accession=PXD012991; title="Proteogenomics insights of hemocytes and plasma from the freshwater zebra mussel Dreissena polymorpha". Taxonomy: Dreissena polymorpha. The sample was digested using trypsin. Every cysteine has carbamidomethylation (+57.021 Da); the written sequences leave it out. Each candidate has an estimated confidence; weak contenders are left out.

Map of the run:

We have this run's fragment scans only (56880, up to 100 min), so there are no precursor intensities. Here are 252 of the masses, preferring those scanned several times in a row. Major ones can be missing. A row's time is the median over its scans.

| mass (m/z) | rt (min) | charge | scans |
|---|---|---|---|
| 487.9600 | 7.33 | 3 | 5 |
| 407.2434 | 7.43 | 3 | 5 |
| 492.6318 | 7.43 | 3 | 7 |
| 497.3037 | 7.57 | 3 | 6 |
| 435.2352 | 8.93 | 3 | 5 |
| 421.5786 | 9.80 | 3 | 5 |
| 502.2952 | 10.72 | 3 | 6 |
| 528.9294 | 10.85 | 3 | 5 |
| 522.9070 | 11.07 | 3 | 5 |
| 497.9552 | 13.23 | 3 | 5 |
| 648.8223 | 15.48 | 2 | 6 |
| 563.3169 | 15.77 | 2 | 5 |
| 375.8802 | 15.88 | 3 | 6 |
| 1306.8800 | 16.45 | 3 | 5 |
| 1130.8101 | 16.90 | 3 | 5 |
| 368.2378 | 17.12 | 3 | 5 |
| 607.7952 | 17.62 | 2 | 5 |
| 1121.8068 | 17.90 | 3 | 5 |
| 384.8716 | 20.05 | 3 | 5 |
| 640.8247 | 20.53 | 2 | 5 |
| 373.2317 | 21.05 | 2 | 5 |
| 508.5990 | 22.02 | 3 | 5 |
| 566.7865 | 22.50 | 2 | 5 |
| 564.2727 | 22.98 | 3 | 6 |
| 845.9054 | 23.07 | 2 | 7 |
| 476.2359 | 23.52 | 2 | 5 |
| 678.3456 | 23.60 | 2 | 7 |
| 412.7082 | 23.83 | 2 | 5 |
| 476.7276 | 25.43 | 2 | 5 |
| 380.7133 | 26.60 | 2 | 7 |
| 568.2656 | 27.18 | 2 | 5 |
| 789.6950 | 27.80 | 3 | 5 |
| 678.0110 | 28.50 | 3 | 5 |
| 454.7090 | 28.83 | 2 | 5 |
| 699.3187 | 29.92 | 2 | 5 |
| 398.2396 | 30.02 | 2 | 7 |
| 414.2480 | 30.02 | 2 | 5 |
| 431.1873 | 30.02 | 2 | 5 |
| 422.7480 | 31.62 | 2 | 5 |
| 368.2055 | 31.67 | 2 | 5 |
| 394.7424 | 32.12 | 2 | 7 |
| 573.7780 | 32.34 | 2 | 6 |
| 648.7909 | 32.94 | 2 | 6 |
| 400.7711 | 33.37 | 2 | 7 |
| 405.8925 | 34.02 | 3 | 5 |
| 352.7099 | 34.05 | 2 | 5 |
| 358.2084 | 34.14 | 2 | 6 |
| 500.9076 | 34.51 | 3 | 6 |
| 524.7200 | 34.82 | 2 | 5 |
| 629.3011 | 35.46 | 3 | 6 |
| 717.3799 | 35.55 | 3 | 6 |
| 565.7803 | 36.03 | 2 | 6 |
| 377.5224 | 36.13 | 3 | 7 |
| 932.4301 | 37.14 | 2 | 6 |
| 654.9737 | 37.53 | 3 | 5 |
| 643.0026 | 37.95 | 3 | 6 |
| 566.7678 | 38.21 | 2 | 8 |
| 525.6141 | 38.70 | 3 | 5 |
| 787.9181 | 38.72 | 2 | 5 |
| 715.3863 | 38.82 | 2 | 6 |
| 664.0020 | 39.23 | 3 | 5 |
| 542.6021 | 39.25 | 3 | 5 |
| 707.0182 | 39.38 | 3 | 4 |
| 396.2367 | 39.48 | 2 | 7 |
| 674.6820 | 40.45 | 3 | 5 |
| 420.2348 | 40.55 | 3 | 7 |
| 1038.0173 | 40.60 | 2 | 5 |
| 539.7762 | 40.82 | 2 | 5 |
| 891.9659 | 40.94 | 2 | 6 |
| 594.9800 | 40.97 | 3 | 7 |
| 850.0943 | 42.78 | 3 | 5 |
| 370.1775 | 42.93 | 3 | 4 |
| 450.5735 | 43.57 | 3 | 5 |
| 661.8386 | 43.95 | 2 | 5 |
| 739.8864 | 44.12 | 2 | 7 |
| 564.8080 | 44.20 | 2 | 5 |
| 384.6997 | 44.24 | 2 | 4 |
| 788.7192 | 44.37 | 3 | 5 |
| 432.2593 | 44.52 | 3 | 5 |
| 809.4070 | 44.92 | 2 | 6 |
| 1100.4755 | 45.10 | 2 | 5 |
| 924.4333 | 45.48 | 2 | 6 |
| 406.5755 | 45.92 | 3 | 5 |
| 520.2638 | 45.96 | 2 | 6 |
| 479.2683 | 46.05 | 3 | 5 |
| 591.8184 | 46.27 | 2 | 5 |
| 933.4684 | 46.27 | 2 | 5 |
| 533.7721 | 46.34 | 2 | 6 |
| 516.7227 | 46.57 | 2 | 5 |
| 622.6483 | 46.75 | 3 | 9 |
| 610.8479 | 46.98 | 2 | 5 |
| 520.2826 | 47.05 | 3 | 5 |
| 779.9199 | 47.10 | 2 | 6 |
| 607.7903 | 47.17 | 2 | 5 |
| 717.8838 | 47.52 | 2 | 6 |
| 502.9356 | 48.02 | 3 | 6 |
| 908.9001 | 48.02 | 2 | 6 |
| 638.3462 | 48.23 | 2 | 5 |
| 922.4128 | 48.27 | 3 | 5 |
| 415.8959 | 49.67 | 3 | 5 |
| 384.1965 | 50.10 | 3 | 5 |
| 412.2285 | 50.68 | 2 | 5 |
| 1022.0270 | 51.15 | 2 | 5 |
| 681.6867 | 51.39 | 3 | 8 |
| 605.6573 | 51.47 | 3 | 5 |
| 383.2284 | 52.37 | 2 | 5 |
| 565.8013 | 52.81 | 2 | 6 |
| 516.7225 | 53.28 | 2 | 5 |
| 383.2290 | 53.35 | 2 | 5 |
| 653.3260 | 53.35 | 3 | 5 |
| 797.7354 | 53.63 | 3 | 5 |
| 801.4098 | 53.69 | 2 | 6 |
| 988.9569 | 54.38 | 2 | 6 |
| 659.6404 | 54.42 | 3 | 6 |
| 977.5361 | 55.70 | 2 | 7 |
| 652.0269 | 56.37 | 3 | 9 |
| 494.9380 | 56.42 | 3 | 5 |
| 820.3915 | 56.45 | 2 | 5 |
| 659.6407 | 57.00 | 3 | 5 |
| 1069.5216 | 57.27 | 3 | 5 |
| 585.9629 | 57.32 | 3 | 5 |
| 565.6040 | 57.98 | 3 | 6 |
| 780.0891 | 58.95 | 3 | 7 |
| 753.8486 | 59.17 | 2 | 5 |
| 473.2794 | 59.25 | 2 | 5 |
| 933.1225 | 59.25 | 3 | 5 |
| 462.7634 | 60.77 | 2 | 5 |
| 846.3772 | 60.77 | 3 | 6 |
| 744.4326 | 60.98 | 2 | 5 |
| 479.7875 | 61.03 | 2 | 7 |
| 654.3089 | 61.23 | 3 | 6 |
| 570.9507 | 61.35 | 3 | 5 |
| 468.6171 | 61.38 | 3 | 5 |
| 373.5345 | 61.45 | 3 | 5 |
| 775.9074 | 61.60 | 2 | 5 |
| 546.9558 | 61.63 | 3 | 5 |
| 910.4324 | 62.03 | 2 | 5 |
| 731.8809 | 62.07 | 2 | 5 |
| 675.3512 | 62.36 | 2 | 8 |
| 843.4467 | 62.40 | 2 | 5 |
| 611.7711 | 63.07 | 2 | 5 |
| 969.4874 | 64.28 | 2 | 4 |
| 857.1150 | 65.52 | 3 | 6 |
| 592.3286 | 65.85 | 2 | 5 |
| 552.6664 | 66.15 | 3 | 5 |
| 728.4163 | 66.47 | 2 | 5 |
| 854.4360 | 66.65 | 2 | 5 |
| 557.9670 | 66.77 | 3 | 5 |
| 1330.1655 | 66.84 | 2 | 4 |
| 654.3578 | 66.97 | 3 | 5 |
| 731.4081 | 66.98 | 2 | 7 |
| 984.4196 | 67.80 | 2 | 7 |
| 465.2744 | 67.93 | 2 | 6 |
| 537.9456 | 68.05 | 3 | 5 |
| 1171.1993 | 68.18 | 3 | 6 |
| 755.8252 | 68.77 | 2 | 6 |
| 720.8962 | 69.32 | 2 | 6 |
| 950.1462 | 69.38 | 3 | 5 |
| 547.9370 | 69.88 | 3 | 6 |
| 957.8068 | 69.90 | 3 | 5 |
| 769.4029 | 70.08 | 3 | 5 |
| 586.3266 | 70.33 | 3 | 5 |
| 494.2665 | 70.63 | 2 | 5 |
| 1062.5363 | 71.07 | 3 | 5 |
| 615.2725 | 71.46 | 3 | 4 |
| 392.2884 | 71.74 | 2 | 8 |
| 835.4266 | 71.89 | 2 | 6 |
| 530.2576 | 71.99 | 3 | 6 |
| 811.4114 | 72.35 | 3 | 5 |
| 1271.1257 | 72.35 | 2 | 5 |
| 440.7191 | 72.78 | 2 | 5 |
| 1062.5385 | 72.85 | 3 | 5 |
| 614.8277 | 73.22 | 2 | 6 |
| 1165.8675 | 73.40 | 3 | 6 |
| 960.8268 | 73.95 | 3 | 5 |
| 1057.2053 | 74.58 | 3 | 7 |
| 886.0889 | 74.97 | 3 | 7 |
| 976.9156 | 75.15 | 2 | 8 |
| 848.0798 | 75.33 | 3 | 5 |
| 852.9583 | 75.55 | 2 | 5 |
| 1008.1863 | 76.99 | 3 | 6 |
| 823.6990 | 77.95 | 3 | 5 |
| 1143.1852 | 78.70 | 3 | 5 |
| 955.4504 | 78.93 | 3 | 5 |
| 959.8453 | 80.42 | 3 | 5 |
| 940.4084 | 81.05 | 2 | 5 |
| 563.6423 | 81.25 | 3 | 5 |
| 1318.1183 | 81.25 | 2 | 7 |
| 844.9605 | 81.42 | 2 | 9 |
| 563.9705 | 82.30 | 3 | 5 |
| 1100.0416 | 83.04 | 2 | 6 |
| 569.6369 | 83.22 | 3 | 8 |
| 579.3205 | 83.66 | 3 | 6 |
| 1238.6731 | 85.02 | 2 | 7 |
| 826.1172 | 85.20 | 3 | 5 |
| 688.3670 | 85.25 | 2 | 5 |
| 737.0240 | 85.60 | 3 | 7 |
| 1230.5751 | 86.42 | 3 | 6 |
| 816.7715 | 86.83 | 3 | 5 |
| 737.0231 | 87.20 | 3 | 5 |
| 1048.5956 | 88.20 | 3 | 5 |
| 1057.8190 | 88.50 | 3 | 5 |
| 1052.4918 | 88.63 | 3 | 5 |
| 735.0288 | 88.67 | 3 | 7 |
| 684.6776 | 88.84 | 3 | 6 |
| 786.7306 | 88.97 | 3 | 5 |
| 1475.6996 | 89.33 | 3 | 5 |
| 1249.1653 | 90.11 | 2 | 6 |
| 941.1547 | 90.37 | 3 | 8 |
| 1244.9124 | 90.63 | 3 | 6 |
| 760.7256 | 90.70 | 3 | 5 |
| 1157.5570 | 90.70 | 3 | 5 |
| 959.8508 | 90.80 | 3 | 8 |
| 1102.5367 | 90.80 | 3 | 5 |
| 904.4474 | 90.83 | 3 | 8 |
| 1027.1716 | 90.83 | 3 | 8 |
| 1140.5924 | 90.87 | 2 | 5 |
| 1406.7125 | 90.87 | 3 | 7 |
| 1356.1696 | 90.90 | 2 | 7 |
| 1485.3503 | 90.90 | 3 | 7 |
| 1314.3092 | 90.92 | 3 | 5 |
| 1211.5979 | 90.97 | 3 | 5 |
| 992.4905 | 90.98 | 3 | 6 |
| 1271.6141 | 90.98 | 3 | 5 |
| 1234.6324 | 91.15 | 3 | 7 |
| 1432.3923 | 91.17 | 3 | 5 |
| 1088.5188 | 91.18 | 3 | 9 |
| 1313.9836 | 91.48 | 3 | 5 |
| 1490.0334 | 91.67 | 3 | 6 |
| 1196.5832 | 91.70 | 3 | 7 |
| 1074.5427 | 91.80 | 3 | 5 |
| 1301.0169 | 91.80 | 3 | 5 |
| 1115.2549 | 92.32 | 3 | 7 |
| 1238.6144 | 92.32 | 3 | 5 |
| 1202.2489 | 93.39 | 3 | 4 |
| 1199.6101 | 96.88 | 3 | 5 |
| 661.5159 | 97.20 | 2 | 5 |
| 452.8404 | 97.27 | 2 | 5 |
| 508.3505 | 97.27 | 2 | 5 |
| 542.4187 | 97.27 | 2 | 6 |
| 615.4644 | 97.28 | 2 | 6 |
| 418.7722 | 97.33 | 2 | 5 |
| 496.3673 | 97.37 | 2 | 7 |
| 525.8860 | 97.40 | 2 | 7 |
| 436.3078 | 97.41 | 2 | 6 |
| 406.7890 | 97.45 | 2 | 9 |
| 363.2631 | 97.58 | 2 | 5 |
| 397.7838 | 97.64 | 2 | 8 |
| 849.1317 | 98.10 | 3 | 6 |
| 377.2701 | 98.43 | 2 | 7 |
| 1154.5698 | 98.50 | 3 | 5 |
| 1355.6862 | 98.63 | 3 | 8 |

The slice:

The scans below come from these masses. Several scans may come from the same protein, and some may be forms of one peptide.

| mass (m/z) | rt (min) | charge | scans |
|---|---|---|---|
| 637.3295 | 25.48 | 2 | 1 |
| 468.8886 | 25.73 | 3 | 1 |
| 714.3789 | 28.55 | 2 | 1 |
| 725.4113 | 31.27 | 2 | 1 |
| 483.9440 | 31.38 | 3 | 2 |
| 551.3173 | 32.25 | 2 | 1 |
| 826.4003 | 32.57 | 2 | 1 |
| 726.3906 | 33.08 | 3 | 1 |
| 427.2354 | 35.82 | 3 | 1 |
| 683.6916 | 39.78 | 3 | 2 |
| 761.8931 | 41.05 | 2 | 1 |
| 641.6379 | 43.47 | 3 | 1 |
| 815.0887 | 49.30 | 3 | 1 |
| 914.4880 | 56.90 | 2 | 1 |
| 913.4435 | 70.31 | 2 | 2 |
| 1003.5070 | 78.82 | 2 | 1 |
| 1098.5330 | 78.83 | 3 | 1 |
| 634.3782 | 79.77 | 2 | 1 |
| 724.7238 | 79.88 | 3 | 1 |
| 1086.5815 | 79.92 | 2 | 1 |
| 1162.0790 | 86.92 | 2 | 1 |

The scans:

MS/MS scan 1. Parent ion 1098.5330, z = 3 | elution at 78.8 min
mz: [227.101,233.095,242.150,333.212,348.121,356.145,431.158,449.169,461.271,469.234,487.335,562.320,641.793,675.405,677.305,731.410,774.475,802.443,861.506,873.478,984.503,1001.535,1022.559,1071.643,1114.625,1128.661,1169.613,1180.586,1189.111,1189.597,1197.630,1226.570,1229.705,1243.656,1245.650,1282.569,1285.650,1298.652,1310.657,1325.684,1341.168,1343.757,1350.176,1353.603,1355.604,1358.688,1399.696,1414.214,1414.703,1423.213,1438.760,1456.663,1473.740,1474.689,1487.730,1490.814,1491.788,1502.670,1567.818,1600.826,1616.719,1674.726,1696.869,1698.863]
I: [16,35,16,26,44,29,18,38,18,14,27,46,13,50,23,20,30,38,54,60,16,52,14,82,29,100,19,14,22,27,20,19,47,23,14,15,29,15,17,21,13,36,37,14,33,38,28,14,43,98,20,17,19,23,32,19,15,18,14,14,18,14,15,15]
Proposed peptide: SEMTPEELSQREQEEFNTGPLSVLTQSVK (confidence 0.99)
Peak annotations: 1128.661 y11, 1423.213 y25^2+, 1071.643 y10, 861.506 y8, 675.405 y6, 1229.705 y12, 562.320 y5, 348.121 b3, 1414.703 y25-17^2+, 449.169 b4, 1343.757 y13, 233.095 internal MT, 774.475 y7, 356.145 internal PEE, 333.212 y3, 1189.111 y21^2+, 1473.740 y26^2+, 1490.814 y14, 461.271 y4, 431.158 b4-18, 227.101 internal PE, 1414.214 y25-18^2+, 1245.650 y22^2+, 1674.726 b14, 1180.586 y21-17^2+

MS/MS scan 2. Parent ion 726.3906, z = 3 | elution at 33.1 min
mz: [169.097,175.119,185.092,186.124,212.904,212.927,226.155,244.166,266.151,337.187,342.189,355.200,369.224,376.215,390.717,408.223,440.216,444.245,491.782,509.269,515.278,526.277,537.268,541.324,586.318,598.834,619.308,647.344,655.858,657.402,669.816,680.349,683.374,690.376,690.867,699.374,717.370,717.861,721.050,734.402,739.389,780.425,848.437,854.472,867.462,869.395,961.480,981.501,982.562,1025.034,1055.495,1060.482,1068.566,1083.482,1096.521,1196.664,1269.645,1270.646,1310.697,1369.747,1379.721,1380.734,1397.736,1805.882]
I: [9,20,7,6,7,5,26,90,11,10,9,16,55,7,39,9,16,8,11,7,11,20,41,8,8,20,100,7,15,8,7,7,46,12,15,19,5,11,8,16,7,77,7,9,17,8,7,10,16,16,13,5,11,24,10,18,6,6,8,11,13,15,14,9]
Proposed peptide: KGTTLRPVEVDNSPPAAAEPK (confidence 0.99)
Peak annotations: 244.166 y2, 780.425 y8, 369.224 b7-17^2+, 683.374 y7, 537.268 internal PPAAAE, 390.717 y8^2+, 226.155 y2-18, 598.834 b11^2+, 699.374 b13^2+, 1196.664 b11, 867.462 y9, 440.216 internal PAAAE, 355.200 y3-18, 982.562 b9, 1025.034 y20^2+, 1380.734 b13-18 isotope, 655.858 b12^2+, 690.867 b13-17^2+, 1397.736 b13, 1379.721 b13-18, 690.376 b13-18^2+, 266.151 internal PPA, 491.782 b9^2+, 515.278 y5, 1369.747 a13, 337.187 internal PPAA, 1096.521 y11, 981.501 y10, 408.223 internal PPAAA, 342.189 y7^2+, 169.097 b2-17, 657.402 b6, 1310.697 b12, 444.245 y4, 586.318 y6, 541.324 b10^2+, 739.389 b14-17^2+, 185.092 internal SP, 647.344 b12-17^2+, 186.124 b2

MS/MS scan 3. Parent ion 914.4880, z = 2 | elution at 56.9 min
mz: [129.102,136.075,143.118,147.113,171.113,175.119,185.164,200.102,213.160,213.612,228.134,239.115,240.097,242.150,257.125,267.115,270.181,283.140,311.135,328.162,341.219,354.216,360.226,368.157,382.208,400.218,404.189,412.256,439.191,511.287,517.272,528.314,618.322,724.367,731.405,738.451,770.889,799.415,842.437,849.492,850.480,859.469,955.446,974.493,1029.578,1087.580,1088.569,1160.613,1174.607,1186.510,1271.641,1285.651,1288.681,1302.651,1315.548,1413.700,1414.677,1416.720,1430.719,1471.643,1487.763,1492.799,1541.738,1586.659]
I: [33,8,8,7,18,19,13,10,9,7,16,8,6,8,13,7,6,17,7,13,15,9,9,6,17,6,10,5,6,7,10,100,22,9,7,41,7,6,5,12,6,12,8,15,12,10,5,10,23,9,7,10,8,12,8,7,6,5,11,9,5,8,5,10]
Proposed peptide: VLQAQQMYQPIPANVK (confidence 0.90)
Peak annotations: 528.314 y5, 738.451 y7, 129.102 y1-18, 382.208 internal PANV, 283.140 internal PAN, 341.219 b3, 328.162 internal QAQ, 185.164 a2, 849.492 y8-17, 1029.578 y9, 1160.613 y10, 213.160 b2, 360.226 y3, 136.075 immonium Y, 1288.681 y11, 1271.641 y11-17, 511.287 y5-17, 147.113 y1, 799.415 b7, 1487.763 y13, 412.256 b4, 1416.720 y12

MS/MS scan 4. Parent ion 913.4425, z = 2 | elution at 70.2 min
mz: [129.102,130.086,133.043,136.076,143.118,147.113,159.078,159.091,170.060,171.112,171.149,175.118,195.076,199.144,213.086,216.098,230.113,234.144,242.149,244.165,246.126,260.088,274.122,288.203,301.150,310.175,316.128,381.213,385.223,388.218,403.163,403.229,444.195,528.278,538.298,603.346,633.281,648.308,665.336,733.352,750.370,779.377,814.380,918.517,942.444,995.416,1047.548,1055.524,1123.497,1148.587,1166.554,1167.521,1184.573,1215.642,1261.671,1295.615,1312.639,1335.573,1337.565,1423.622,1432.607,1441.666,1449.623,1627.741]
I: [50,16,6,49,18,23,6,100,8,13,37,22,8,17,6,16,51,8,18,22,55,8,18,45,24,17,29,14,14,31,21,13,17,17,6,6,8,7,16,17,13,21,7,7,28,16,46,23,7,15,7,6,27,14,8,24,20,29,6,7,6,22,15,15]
Proposed peptide: VVWEQELYNHFAYK (confidence 0.90)
Peak annotations: 159.091 immonium W, 129.102 y1-18, 136.076 immonium Y, 171.149 a2, 316.128 internal WE, 942.444 y7, 1184.573 y9, 1295.615 y10-17, 147.113 y1, 1055.524 y8, 1441.666 y11, 779.377 y6, 1312.639 y10, 310.175 y2, 528.278 y4, 199.144 b2, 665.336 y5, 130.086 y1-17, 1627.741 y12, 381.213 y3, 385.223 b3, 648.308 y5-17, 814.380 y12^2+, 1166.554 y9-18

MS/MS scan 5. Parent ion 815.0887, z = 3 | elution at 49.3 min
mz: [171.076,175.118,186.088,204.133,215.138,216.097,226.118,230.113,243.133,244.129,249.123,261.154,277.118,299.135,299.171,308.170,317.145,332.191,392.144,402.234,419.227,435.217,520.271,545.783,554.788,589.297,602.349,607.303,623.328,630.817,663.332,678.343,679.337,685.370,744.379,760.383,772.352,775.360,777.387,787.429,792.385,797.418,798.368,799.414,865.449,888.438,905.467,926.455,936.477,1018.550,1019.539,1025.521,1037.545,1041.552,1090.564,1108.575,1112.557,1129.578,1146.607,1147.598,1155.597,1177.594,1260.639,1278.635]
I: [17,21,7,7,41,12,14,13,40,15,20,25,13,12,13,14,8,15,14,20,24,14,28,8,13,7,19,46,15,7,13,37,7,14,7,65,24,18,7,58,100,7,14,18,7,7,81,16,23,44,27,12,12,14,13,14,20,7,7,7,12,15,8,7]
Proposed peptide: IGHAVFETPTAYNGGKNPQWVR with an M+1 precursor (confidence 0.80)
Peak annotations: 175.118 y1, 799.414 y6, 1041.552 y9, 685.370 y5, 308.170 b3, 1155.597 y10

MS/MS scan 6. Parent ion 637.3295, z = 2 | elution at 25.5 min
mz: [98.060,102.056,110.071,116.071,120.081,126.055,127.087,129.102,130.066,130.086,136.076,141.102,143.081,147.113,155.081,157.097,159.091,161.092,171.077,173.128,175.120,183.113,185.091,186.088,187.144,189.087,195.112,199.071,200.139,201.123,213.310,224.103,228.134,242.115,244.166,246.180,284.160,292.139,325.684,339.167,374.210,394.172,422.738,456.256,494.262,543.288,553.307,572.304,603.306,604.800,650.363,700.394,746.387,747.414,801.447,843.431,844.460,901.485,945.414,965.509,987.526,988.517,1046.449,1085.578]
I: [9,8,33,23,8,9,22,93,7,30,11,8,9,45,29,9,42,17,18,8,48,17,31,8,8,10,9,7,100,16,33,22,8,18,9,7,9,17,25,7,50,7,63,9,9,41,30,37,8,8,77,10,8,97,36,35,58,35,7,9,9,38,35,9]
Proposed peptide: STPSGPPPPPPSR (confidence 0.99)
Peak annotations: 747.414 y7, 650.363 y6, 422.738 y8^2+, 844.460 y8, 374.210 y7^2+, 175.120 y1, 543.288 y11^2+, 988.517 y10, 901.485 y9, 553.307 y5, 325.684 y6^2+, 224.103 internal PSG-18, 242.115 internal PSG, 171.077 b2-18, 161.092 a2, 189.087 b2, 1085.578 y11, 456.256 y4, 339.167 internal PSGP

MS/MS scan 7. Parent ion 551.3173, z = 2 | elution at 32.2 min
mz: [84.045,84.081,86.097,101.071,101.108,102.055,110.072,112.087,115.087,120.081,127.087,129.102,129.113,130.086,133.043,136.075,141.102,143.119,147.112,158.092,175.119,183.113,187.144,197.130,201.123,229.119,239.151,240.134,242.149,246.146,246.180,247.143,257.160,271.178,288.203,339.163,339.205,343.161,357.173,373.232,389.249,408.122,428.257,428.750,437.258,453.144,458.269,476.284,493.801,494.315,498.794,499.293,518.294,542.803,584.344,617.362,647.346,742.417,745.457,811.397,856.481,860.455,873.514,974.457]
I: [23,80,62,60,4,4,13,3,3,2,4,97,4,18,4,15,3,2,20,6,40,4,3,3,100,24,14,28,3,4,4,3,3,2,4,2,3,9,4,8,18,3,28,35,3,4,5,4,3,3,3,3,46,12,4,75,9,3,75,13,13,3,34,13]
Proposed peptide: DLQKVETIR (confidence 0.99)
Peak annotations: 201.123 a2, 84.081 immonium K-17, 617.362 y5, 745.457 y6, 86.097 immonium L/I, 101.071 immonium Q, 518.294 y4, 175.119 y1, 428.750 y7-17^2+, 873.514 y7, 428.257 y7-18^2+, 229.119 b2, 84.045 immonium E-18, 389.249 y3, 856.481 y7-17, 542.803 precursor-17^2+, 373.232 y6^2+, 158.092 y1-17, 357.173 b3, 129.113 immonium R, 288.203 y2, 102.055 immonium E, 584.344 b5, 101.108 immonium K, 493.801 y8^2+, 437.258 y7^2+, 242.149 internal LQ, 257.160 internal QK, 112.087 immonium R-17, 271.178 y2-17, 339.163 b3-18

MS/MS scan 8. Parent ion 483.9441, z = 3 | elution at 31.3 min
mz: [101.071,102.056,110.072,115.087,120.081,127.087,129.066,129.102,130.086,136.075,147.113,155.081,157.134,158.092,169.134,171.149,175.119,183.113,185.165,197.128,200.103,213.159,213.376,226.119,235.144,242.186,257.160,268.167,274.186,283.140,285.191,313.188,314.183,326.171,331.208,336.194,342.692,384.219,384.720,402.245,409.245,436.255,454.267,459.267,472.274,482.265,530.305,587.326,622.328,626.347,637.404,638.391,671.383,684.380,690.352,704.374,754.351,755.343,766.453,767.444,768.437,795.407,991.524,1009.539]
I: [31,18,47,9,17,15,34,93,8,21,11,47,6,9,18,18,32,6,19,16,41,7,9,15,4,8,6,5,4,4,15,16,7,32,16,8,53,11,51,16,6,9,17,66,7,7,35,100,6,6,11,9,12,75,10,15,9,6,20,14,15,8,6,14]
Proposed peptide: GAALKPVEPGAGAGVR (confidence 0.99)
Peak annotations: 587.326 y7, 684.380 y8, 459.267 y5, 342.692 y8^2+, 155.081 internal PG, 200.103 b3, 530.305 y6, 129.066 b2, 175.119 y1, 326.171 internal PVE, 101.071 a2, 766.453 b8, 169.134 internal PV-28, 102.056 immonium E, 454.267 internal KPVE, 402.245 y4, 197.128 internal PV, 313.188 b4, 331.208 y3, 127.087 internal PG-28, 226.119 internal PGA, 285.191 a4, 1009.539 y11, 637.404 b7, 158.092 y1-17, 242.186 internal LK, 795.407 y9-18, 314.183 y3-17, 257.160 y2-17, 991.524 y11-18, 283.140 internal PGAG, 274.186 y2

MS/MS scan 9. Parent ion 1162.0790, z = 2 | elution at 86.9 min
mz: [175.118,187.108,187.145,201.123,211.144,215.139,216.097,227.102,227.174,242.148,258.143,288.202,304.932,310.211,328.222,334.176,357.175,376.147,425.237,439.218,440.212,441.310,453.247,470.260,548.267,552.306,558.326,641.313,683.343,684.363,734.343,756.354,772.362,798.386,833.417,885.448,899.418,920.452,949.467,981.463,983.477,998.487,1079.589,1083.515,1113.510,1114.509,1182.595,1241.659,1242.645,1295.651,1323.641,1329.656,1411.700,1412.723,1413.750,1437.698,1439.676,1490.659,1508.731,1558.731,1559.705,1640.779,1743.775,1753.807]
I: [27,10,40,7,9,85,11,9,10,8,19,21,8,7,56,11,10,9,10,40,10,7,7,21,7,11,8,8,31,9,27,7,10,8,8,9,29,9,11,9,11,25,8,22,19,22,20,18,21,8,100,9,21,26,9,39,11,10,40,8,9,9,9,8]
Proposed peptide: TLIIENMANPLDVTDMLYEK (confidence 0.99)
Peak annotations: 1323.641 y11, 215.139 b2, 328.222 b3, 187.145 a2, 439.218 y3, 1508.731 y13, 1437.698 y12, 683.343 y5, 899.418 y7, 998.487 y8, 1114.509 y9 isotope, 470.260 internal IIEN, 1113.510 y9, 258.143 y2-18, 552.306 y4, 983.477 b9-17, 440.212 internal NPLD, 357.175 internal IEN, 227.174 internal LI, 425.237 internal PLDV, 211.144 internal PL, 981.463 y8-17, 1753.807 y15, 641.313 internal PLDVTD, 441.310 b4, 310.211 b3-18, 201.123 internal VT

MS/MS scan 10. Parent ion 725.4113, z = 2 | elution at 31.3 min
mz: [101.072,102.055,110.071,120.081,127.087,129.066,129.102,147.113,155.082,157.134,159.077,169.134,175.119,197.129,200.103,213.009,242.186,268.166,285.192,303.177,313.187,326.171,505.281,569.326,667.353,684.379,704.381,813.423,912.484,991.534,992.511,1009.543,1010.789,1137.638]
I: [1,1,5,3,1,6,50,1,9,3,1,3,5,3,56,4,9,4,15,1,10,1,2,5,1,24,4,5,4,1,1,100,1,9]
The same neutral mass as scan 8, at another charge and at about the same time. Shared peaks include scan 8's b2, b3, b4, y1, y8 and y11.
Proposed peptide: GAALKPVEPGAGAGVR (confidence 0.99)
Peak annotations: 1009.543 y11, 200.103 b3, 684.379 y8, 285.192 a4, 313.187 b4, 1137.638 y12, 155.082 internal PG, 242.186 internal LK, 129.066 b2, 175.119 y1, 569.326 y12^2+, 813.423 y9, 912.484 y10, 197.129 internal PV, 169.134 internal PV-28, 127.087 internal PG-28, 326.171 internal PVE, 992.511 y11-17, 101.072 a2, 667.353 y8-17, 102.055 immonium E, 991.534 y11-18

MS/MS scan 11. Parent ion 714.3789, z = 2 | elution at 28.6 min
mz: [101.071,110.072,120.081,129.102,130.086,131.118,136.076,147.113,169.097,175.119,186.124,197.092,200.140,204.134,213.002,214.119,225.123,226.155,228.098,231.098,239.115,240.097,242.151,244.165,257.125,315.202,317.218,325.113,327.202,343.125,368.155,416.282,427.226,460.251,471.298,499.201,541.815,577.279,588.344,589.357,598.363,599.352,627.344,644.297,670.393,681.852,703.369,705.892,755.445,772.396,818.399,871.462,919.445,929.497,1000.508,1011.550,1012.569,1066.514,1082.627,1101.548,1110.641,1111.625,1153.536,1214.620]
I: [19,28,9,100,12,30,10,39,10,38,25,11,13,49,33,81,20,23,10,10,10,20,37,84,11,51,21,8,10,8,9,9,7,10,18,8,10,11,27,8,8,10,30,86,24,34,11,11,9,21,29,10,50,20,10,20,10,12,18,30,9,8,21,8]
Proposed peptide: VNLTEVKPNNN[+0.9840]GK (confidence 0.98)
Peak annotations: 129.102 y1-18, 644.297 y6, 214.119 b2, 204.134 y2, 147.113 y1, 1101.548 y10, 186.124 a2, 772.396 y7, 130.086 y1-17, 197.092 b2-17, 871.462 y8, 327.202 b3, 1000.508 y9, 1214.620 y11

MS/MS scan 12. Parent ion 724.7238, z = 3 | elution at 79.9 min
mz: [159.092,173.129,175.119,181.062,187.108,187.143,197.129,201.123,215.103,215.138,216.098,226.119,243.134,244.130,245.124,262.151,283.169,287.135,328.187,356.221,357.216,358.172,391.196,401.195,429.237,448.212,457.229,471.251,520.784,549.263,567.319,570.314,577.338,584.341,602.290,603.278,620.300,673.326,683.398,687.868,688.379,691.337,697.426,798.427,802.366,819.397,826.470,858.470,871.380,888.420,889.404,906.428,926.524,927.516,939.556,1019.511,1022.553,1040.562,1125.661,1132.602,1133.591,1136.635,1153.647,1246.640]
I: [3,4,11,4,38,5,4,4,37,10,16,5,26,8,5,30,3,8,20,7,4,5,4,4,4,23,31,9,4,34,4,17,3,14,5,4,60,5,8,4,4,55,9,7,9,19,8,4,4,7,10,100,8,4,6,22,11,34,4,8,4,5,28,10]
Proposed peptide: DVLEILDKNLISQAATGESR (confidence 0.99)
Peak annotations: 906.428 y9, 620.300 y6, 691.337 y7, 187.108 a2, 215.103 b2, 1040.562 b9, 549.263 y5, 457.229 b4, 262.151 y2, 1153.647 b10, 243.134 internal LE, 448.212 y4, 1019.511 y10, 328.187 b3, 819.397 y8, 570.314 b5, 216.098 y4-17^2+, 175.119 y1, 1022.553 b9-18, 215.138 internal LE-28, 1246.640 y12, 889.404 y9-17, 802.366 y8-17, 1132.602 y11, 926.524 b8, 683.398 b6, 244.130 internal DK, 287.135 internal SQA, 888.420 y9-18, 356.221 internal LEI, 798.427 b7, 245.124 y2-17, 358.172 internal DKN, 673.326 y7-18, 602.290 y6-18, 401.195 y8-18^2+, 201.123 internal IS, 520.784 b9^2+, 173.129 internal IS-28, 858.470 y16^2+, 603.278 y6-17, 357.216 internal LDK, 429.237 a4, 391.196 y3, 687.868 y13^2+

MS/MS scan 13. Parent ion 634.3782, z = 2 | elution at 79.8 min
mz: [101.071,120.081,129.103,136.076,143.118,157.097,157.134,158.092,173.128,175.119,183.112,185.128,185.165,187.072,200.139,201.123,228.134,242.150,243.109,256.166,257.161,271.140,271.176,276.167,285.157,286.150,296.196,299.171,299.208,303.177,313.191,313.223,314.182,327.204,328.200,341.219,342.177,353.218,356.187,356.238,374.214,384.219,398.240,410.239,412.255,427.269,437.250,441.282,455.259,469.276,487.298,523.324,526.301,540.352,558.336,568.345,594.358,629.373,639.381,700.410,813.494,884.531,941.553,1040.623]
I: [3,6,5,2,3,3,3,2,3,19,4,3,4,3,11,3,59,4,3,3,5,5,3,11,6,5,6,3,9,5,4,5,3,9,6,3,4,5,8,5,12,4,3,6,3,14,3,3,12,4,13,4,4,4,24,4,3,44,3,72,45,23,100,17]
Proposed peptide: GGIVGALAAALAQR (confidence 0.99)
Peak annotations: 941.553 y10, 700.410 y7, 228.134 b3, 813.494 y8, 629.373 y6, 558.336 y5, 884.531 y9, 175.119 y1, 1040.623 y11, 427.269 a6, 487.298 y4, 374.214 y3, 455.259 b6, 200.139 a3, 299.208 a4, 327.204 b4, 129.103 internal VG-28, 303.177 y2, 286.150 y2-17, 540.352 a7, 568.345 b7, 242.150 internal GAL, 256.166 internal ALA, 157.097 internal VG, 437.250 b6-18, 185.128 internal AL, 341.219 internal IVGA, 101.071 immonium Q, 639.381 b8, 157.134 internal AL-28, 158.092 y1-17

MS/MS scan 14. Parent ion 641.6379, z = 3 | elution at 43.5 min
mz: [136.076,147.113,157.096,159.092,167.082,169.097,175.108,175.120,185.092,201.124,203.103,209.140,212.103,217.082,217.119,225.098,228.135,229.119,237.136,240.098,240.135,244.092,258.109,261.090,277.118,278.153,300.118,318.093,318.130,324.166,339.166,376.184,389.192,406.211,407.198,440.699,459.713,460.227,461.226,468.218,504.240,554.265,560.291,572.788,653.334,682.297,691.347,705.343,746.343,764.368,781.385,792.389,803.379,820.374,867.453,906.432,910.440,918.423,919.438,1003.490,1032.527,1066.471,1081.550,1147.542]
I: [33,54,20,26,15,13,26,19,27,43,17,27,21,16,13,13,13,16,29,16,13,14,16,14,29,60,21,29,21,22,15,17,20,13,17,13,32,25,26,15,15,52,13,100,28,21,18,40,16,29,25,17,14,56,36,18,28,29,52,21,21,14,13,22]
Proposed peptide: HVSHVGWDPNTGLDMQK with an M+2 precursor (confidence 0.98)
Peak annotations: 147.113 y1, 459.713 b8^2+, 237.136 b2, 918.423 b8, 209.140 a2, 461.226 b4, 159.092 immonium W, 324.166 b3, 1003.490 y9, 906.432 y8, 691.347 y6, 792.389 y7, 406.211 y3, 560.291 b5

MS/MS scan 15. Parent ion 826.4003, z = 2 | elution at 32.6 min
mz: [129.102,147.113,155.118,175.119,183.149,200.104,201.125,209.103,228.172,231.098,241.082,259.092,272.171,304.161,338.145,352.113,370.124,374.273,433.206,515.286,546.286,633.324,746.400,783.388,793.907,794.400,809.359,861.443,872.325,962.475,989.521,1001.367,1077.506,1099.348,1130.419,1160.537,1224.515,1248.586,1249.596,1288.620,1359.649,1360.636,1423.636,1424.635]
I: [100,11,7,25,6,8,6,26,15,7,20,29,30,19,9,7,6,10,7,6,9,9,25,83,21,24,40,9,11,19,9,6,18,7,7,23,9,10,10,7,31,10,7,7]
Proposed peptide: KVAQM[+15.9949]DTDLSIEER with an M+1 precursor (confidence 0.90); KVAQ[+0.9840]M[+15.9949]DTDLSIEER (confidence 0.05)
Deamidation and a 13C precursor both add about 1 Da.
Peak annotations for the first candidate: 175.119 y1, 746.400 y6, 1160.537 y10-64, 793.907 precursor-64^2+, 962.475 y8, 304.161 y2, 1077.506 y9, 228.172 b2, 546.286 y4, 861.443 y7, 633.324 y5, 1424.635 y12 isotope, 433.206 y3, 1423.636 y12

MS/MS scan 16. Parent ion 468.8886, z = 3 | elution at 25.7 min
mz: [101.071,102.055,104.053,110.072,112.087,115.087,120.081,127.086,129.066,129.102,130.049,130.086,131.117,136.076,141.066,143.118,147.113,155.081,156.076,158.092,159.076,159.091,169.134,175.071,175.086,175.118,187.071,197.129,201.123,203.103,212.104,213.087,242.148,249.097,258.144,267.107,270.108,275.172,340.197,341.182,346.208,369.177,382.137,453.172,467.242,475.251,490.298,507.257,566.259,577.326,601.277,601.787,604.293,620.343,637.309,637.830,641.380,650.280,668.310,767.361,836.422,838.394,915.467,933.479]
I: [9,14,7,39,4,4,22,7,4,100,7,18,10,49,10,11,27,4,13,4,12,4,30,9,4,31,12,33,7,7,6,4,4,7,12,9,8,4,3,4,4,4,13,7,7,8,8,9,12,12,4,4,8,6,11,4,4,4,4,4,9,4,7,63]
Proposed peptide: ADEHLAYEEAQK with an M+1 precursor (confidence 0.99)
Peak annotations: 129.102 y1-18, 136.076 immonium Y, 110.072 immonium H, 147.113 y1, 130.086 y1-17, 102.055 immonium E, 382.137 internal DEH, 258.144 y2-17, 159.076 a2, 566.259 b5, 187.071 b2, 101.071 immonium Q, 604.293 y5, 475.251 y4, 467.242 y8-18^2+, 453.172 b4, 346.208 y3, 767.361 y6, 275.172 y2, 838.394 y7

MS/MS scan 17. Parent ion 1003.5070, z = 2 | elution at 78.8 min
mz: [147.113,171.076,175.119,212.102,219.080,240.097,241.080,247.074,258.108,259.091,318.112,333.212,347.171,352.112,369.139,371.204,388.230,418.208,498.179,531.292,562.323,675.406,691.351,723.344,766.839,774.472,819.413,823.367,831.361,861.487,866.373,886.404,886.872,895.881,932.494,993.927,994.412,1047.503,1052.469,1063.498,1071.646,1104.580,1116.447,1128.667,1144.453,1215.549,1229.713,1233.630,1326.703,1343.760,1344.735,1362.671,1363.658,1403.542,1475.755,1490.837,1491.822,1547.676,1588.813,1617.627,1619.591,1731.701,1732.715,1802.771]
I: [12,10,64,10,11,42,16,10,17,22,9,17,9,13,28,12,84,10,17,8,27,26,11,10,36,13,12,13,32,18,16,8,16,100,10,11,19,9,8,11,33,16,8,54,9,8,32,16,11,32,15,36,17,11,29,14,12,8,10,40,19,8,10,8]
Against scan 1, this peptide measures about 1287.58 Da lighter. Recurring here: that scan's y5, y6, y7, y10, y11, y12, y13 and y14.
Proposed peptide: EQEEFNTGPLSVLTQSVK (confidence 0.99)
Peak annotations: 1128.667 y11, 240.097 b2-18, 1071.646 y10, 1229.713 y12, 1343.760 y13, 369.139 b3-18, 562.323 y5, 675.406 y6, 333.212 y3, 258.108 b2, 498.179 b4-18, 241.080 b2-17, 1490.837 y14, 774.472 y7, 147.113 y1

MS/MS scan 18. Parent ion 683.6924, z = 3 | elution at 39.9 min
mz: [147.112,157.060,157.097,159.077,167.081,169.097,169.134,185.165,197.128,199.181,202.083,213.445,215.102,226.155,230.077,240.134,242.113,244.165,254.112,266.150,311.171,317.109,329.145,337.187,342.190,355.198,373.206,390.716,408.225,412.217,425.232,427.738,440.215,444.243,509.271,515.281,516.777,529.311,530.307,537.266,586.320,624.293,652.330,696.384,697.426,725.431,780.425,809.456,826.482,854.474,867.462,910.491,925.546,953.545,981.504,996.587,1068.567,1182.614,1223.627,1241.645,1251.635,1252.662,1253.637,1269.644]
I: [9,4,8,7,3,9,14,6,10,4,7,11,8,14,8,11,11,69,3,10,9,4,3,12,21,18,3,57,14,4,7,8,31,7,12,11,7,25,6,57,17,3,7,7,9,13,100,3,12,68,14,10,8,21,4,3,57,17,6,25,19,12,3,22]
Against scan 2, this peptide measures about 128.09 Da lighter. Recurring here: scan 2's y4, y5, y6, y7^2+, y8, y8^2+, y9 and y10. Shifted by that mass, divided by the ion's charge: that scan's b6 to 529.311 (b5 here), b9 to 854.474 (b8 here), b9^2+ to 427.738 (b8^2+ here), b11 to 1068.567 (b10 here), b12 to 1182.614 (b11 here).
Proposed peptide: GTTLRPVEVDNSPPAAAEPK (confidence 0.99)
Peak annotations: 780.425 y8, 244.165 y2, 854.474 b8, 390.716 y8^2+, 1068.567 b10, 537.266 internal PPAAAE, 440.215 internal PAAAE, 529.311 b5, 1241.645 a12, 1269.644 b12, 953.545 b9, 342.190 y7^2+, 1251.635 b12-18, 355.198 b4-18, 586.320 y6, 1182.614 b11, 226.155 y2-18, 169.134 internal PV-28, 408.225 internal PPAAA, 867.462 y9, 725.431 b7, 337.187 internal PPAA, 826.482 a8, 515.281 y5, 240.134 internal PAA, 242.113 b3-18, 197.128 internal PV, 266.150 internal PPA, 169.097 internal PA, 147.112 y1, 311.171 internal PAAA, 215.102 internal VD, 925.546 a9, 427.738 b8^2+, 230.077 internal DN, 444.243 y4, 202.083 internal NS, 159.077 b2, 425.232 y9-18^2+, 981.504 y10, 317.109 internal DNS, 373.206 b4, 329.145 internal VDN

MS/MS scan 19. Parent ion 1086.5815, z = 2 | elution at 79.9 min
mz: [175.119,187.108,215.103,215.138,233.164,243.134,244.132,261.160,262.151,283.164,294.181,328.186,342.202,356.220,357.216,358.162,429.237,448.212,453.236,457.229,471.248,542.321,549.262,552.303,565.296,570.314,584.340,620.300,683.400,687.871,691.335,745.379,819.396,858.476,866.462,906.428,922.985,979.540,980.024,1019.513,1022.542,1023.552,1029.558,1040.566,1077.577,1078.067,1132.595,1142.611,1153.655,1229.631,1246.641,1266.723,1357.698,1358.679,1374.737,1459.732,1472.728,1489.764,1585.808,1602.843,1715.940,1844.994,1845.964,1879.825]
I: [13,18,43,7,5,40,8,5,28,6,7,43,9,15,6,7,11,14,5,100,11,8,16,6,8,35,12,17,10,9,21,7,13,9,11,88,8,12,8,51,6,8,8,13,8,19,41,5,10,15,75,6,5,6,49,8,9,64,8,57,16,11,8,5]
Same neutral mass as scan 12, in a different charge state and at about the same time. The peaks in common include scan 12's y7, y8, y9, y10, y11, y12, y13^2+ and y16^2+.
Proposed peptide: DVLEILDKNLISQAATGESR (confidence 0.99)
Peak annotations: 457.229 b4, 906.428 y9, 1246.641 y12, 1489.764 y14, 1602.843 y15, 1019.513 y10, 1374.737 y13, 328.186 b3, 215.103 b2, 1132.595 y11, 243.134 internal LE, 570.314 b5, 262.151 y2, 691.335 y7, 1078.067 precursor-17^2+, 187.108 a2, 620.300 y6, 1715.940 y16, 549.262 y5, 356.220 internal LEI, 448.212 y4, 175.119 y1, 1040.566 b9, 819.396 y8, 979.540 y18^2+, 1844.994 y17, 429.237 a4, 471.248 internal EILD, 1153.655 b10, 683.400 b6, 687.871 y13^2+, 1472.728 y14-17, 858.476 y16^2+, 342.202 internal VLE, 1585.808 y15-17, 922.985 y17^2+, 1077.577 precursor-18^2+, 542.321 a5, 1023.552 b9-18 isotope, 215.138 internal LE-28, 745.379 y14^2+, 1022.542 b9-18, 357.216 internal LDK, 1266.723 b11, 552.303 b5-18, 1357.698 y13-17
Probable co-eluting peptide: FADDTYTESYISTIGVDFK, charge 2, m/z 1086.50; its peaks: 294.181 y2, 565.296 y5, 866.462 y8, 1142.611 y10, 1358.679 y12, 1459.732 y13

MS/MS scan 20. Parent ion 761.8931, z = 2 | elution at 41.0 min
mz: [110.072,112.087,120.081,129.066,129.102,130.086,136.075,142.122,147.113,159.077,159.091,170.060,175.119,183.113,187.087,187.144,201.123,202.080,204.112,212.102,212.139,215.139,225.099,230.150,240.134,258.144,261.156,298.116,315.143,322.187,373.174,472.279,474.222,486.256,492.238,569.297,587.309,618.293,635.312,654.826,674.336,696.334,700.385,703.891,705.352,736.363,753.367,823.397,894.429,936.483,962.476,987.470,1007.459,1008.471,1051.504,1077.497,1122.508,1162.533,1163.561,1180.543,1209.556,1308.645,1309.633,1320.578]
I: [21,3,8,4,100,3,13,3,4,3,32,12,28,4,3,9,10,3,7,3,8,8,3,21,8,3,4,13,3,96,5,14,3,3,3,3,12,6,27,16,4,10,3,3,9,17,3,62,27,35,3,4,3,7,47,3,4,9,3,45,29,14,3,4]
Proposed peptide: ITKEDISTPTDFR (confidence 0.99)
Peak annotations: 322.187 y2, 823.397 y7, 1051.504 y9, 1180.543 y10, 936.483 y8, 175.119 y1, 635.312 y5, 230.150 internal TK, 736.363 y6, 654.826 y11^2+, 1308.645 y11, 472.279 b4, 587.309 b5, 201.123 internal IS, 696.334 y12-18^2+, 187.144 a2, 1162.533 y10-18, 705.352 y12^2+, 120.081 immonium F, 212.139 internal TK-18, 240.134 internal KE-18, 215.139 b2, 618.293 y5-17, 373.174 internal KED, 183.113 internal IS-18, 569.297 b5-18, 474.222 internal TKED, 258.144 internal KE, 112.087 immonium R-17, 486.256 internal KEDI, 700.385 b6, 753.367 precursor-17^2+

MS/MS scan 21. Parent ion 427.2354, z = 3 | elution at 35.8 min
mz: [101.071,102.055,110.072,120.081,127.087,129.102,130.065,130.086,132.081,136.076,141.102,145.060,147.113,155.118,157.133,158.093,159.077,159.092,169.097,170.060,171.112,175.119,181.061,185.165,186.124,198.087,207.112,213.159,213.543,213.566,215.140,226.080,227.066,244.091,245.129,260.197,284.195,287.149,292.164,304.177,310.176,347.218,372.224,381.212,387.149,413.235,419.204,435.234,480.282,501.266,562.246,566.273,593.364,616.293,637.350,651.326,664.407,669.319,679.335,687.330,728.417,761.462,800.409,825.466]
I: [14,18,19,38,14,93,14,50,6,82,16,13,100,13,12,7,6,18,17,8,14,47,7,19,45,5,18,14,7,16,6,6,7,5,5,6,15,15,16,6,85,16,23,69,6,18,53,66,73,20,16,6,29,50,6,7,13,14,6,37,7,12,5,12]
Proposed peptide: KTAAEDALVAYK (confidence 0.99)
Peak annotations: 147.113 y1, 129.102 y1-18, 310.176 y2, 136.076 immonium Y, 480.282 y4, 381.212 y3, 130.086 y1-17, 616.293 b6, 687.330 b7, 593.364 y5, 372.224 b4, 501.266 b5, 185.165 internal LV-28, 102.055 immonium E, 292.164 y2-18, 284.195 internal ALV, 213.159 internal LV, 171.112 internal VA, 669.319 b7-18, 664.407 y6, 387.149 internal AAED, 800.409 b8

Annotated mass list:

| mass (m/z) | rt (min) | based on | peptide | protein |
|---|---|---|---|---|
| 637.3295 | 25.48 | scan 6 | STPSGPPPPPPSR | Neural Wiskott-Aldrich syndrome protein (A0A9D4S7H5) |
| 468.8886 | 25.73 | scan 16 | ADEHLAYEEAQK with an M+1 precursor | Annexin (A0A9D4EHH8) |
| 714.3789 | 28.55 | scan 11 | VNLTEVKPNNN[+0.9840]GK | Neural Wiskott-Aldrich syndrome protein (A0A9D4S7H5) |
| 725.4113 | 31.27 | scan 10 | GAALKPVEPGAGAGVR | Neural Wiskott-Aldrich syndrome protein (A0A9D4S7H5) |
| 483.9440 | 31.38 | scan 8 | GAALKPVEPGAGAGVR | Neural Wiskott-Aldrich syndrome protein (A0A9D4S7H5) |
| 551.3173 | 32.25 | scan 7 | DLQKVETIR | 14-3-3 protein epsilon (A0A9D4NB14) |
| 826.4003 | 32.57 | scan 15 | KVAQM[+15.9949]DTDLSIEER with an M+1 precursor | 14-3-3 protein epsilon (A0A9D4NB14) |
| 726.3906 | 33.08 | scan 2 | KGTTLRPVEVDNSPPAAAEPK | Neural Wiskott-Aldrich syndrome protein (A0A9D4S7H5) |
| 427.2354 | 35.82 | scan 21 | KTAAEDALVAYK | 14-3-3 protein epsilon (A0A9D4NB14) |
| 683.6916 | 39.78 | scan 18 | GTTLRPVEVDNSPPAAAEPK | Neural Wiskott-Aldrich syndrome protein (A0A9D4S7H5) |
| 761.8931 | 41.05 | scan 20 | ITKEDISTPTDFR | Neural Wiskott-Aldrich syndrome protein (A0A9D4S7H5) |
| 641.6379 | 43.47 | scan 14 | HVSHVGWDPNTGLDMQK with an M+2 precursor | Neural Wiskott-Aldrich syndrome protein (A0A9D4S7H5) |
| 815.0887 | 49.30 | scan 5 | IGHAVFETPTAYNGGKNPQWVR with an M+1 precursor (uncertain) | C2 domain-containing protein (A0A9D4CID8), if the peptide is right |
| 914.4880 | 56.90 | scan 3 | VLQAQQMYQPIPANVK | C2 domain-containing protein (A0A9D4CID8) |
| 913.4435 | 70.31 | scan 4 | VVWEQELYNHFAYK | Neural Wiskott-Aldrich syndrome protein (A0A9D4S7H5) |
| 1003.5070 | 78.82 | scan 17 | EQEEFNTGPLSVLTQSVK | Small nuclear ribonucleoprotein Sm D2 (A0A9D4L5L1) |
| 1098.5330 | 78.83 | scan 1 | SEMTPEELSQREQEEFNTGPLSVLTQSVK | Small nuclear ribonucleoprotein Sm D2 (A0A9D4L5L1) |
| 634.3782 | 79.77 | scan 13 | GGIVGALAAALAQR | Neural Wiskott-Aldrich syndrome protein (A0A9D4S7H5) |
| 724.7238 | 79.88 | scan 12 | DVLEILDKNLISQAATGESR | 14-3-3 protein epsilon (A0A9D4NB14) |
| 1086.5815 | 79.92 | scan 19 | DVLEILDKNLISQAATGESR | 14-3-3 protein epsilon (A0A9D4NB14) |
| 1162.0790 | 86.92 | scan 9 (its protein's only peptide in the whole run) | TLIIENMANPLDVTDMLYEK | Caspase-2 (A0A9D4EKN5) (rests on one peptide) |

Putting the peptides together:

- Scans 1 and 17: 2 peptides of Small nuclear ribonucleoprotein Sm D2 (DPMN_094734, A0A9D4L5L1). These scans cover residues 10-38 of its 119 residues.
- Scans 2, 4, 6, 8, 10, 11, 13, 14, 18 and 20: 9 peptides of Neural Wiskott-Aldrich syndrome protein (DPMN_016775, A0A9D4S7H5). These scans cover residues 83-96, 176-188, 204-233, 282-294, 412-427 and 442-476 of its 500 residues.
- Scans 7, 12, 15, 19 and 21: 4 peptides of 14-3-3 protein epsilon (DPMN_015430, A0A9D4NB14). These scans cover residues 29-42, 75-83, 99-118 and 142-153 of its 233 residues.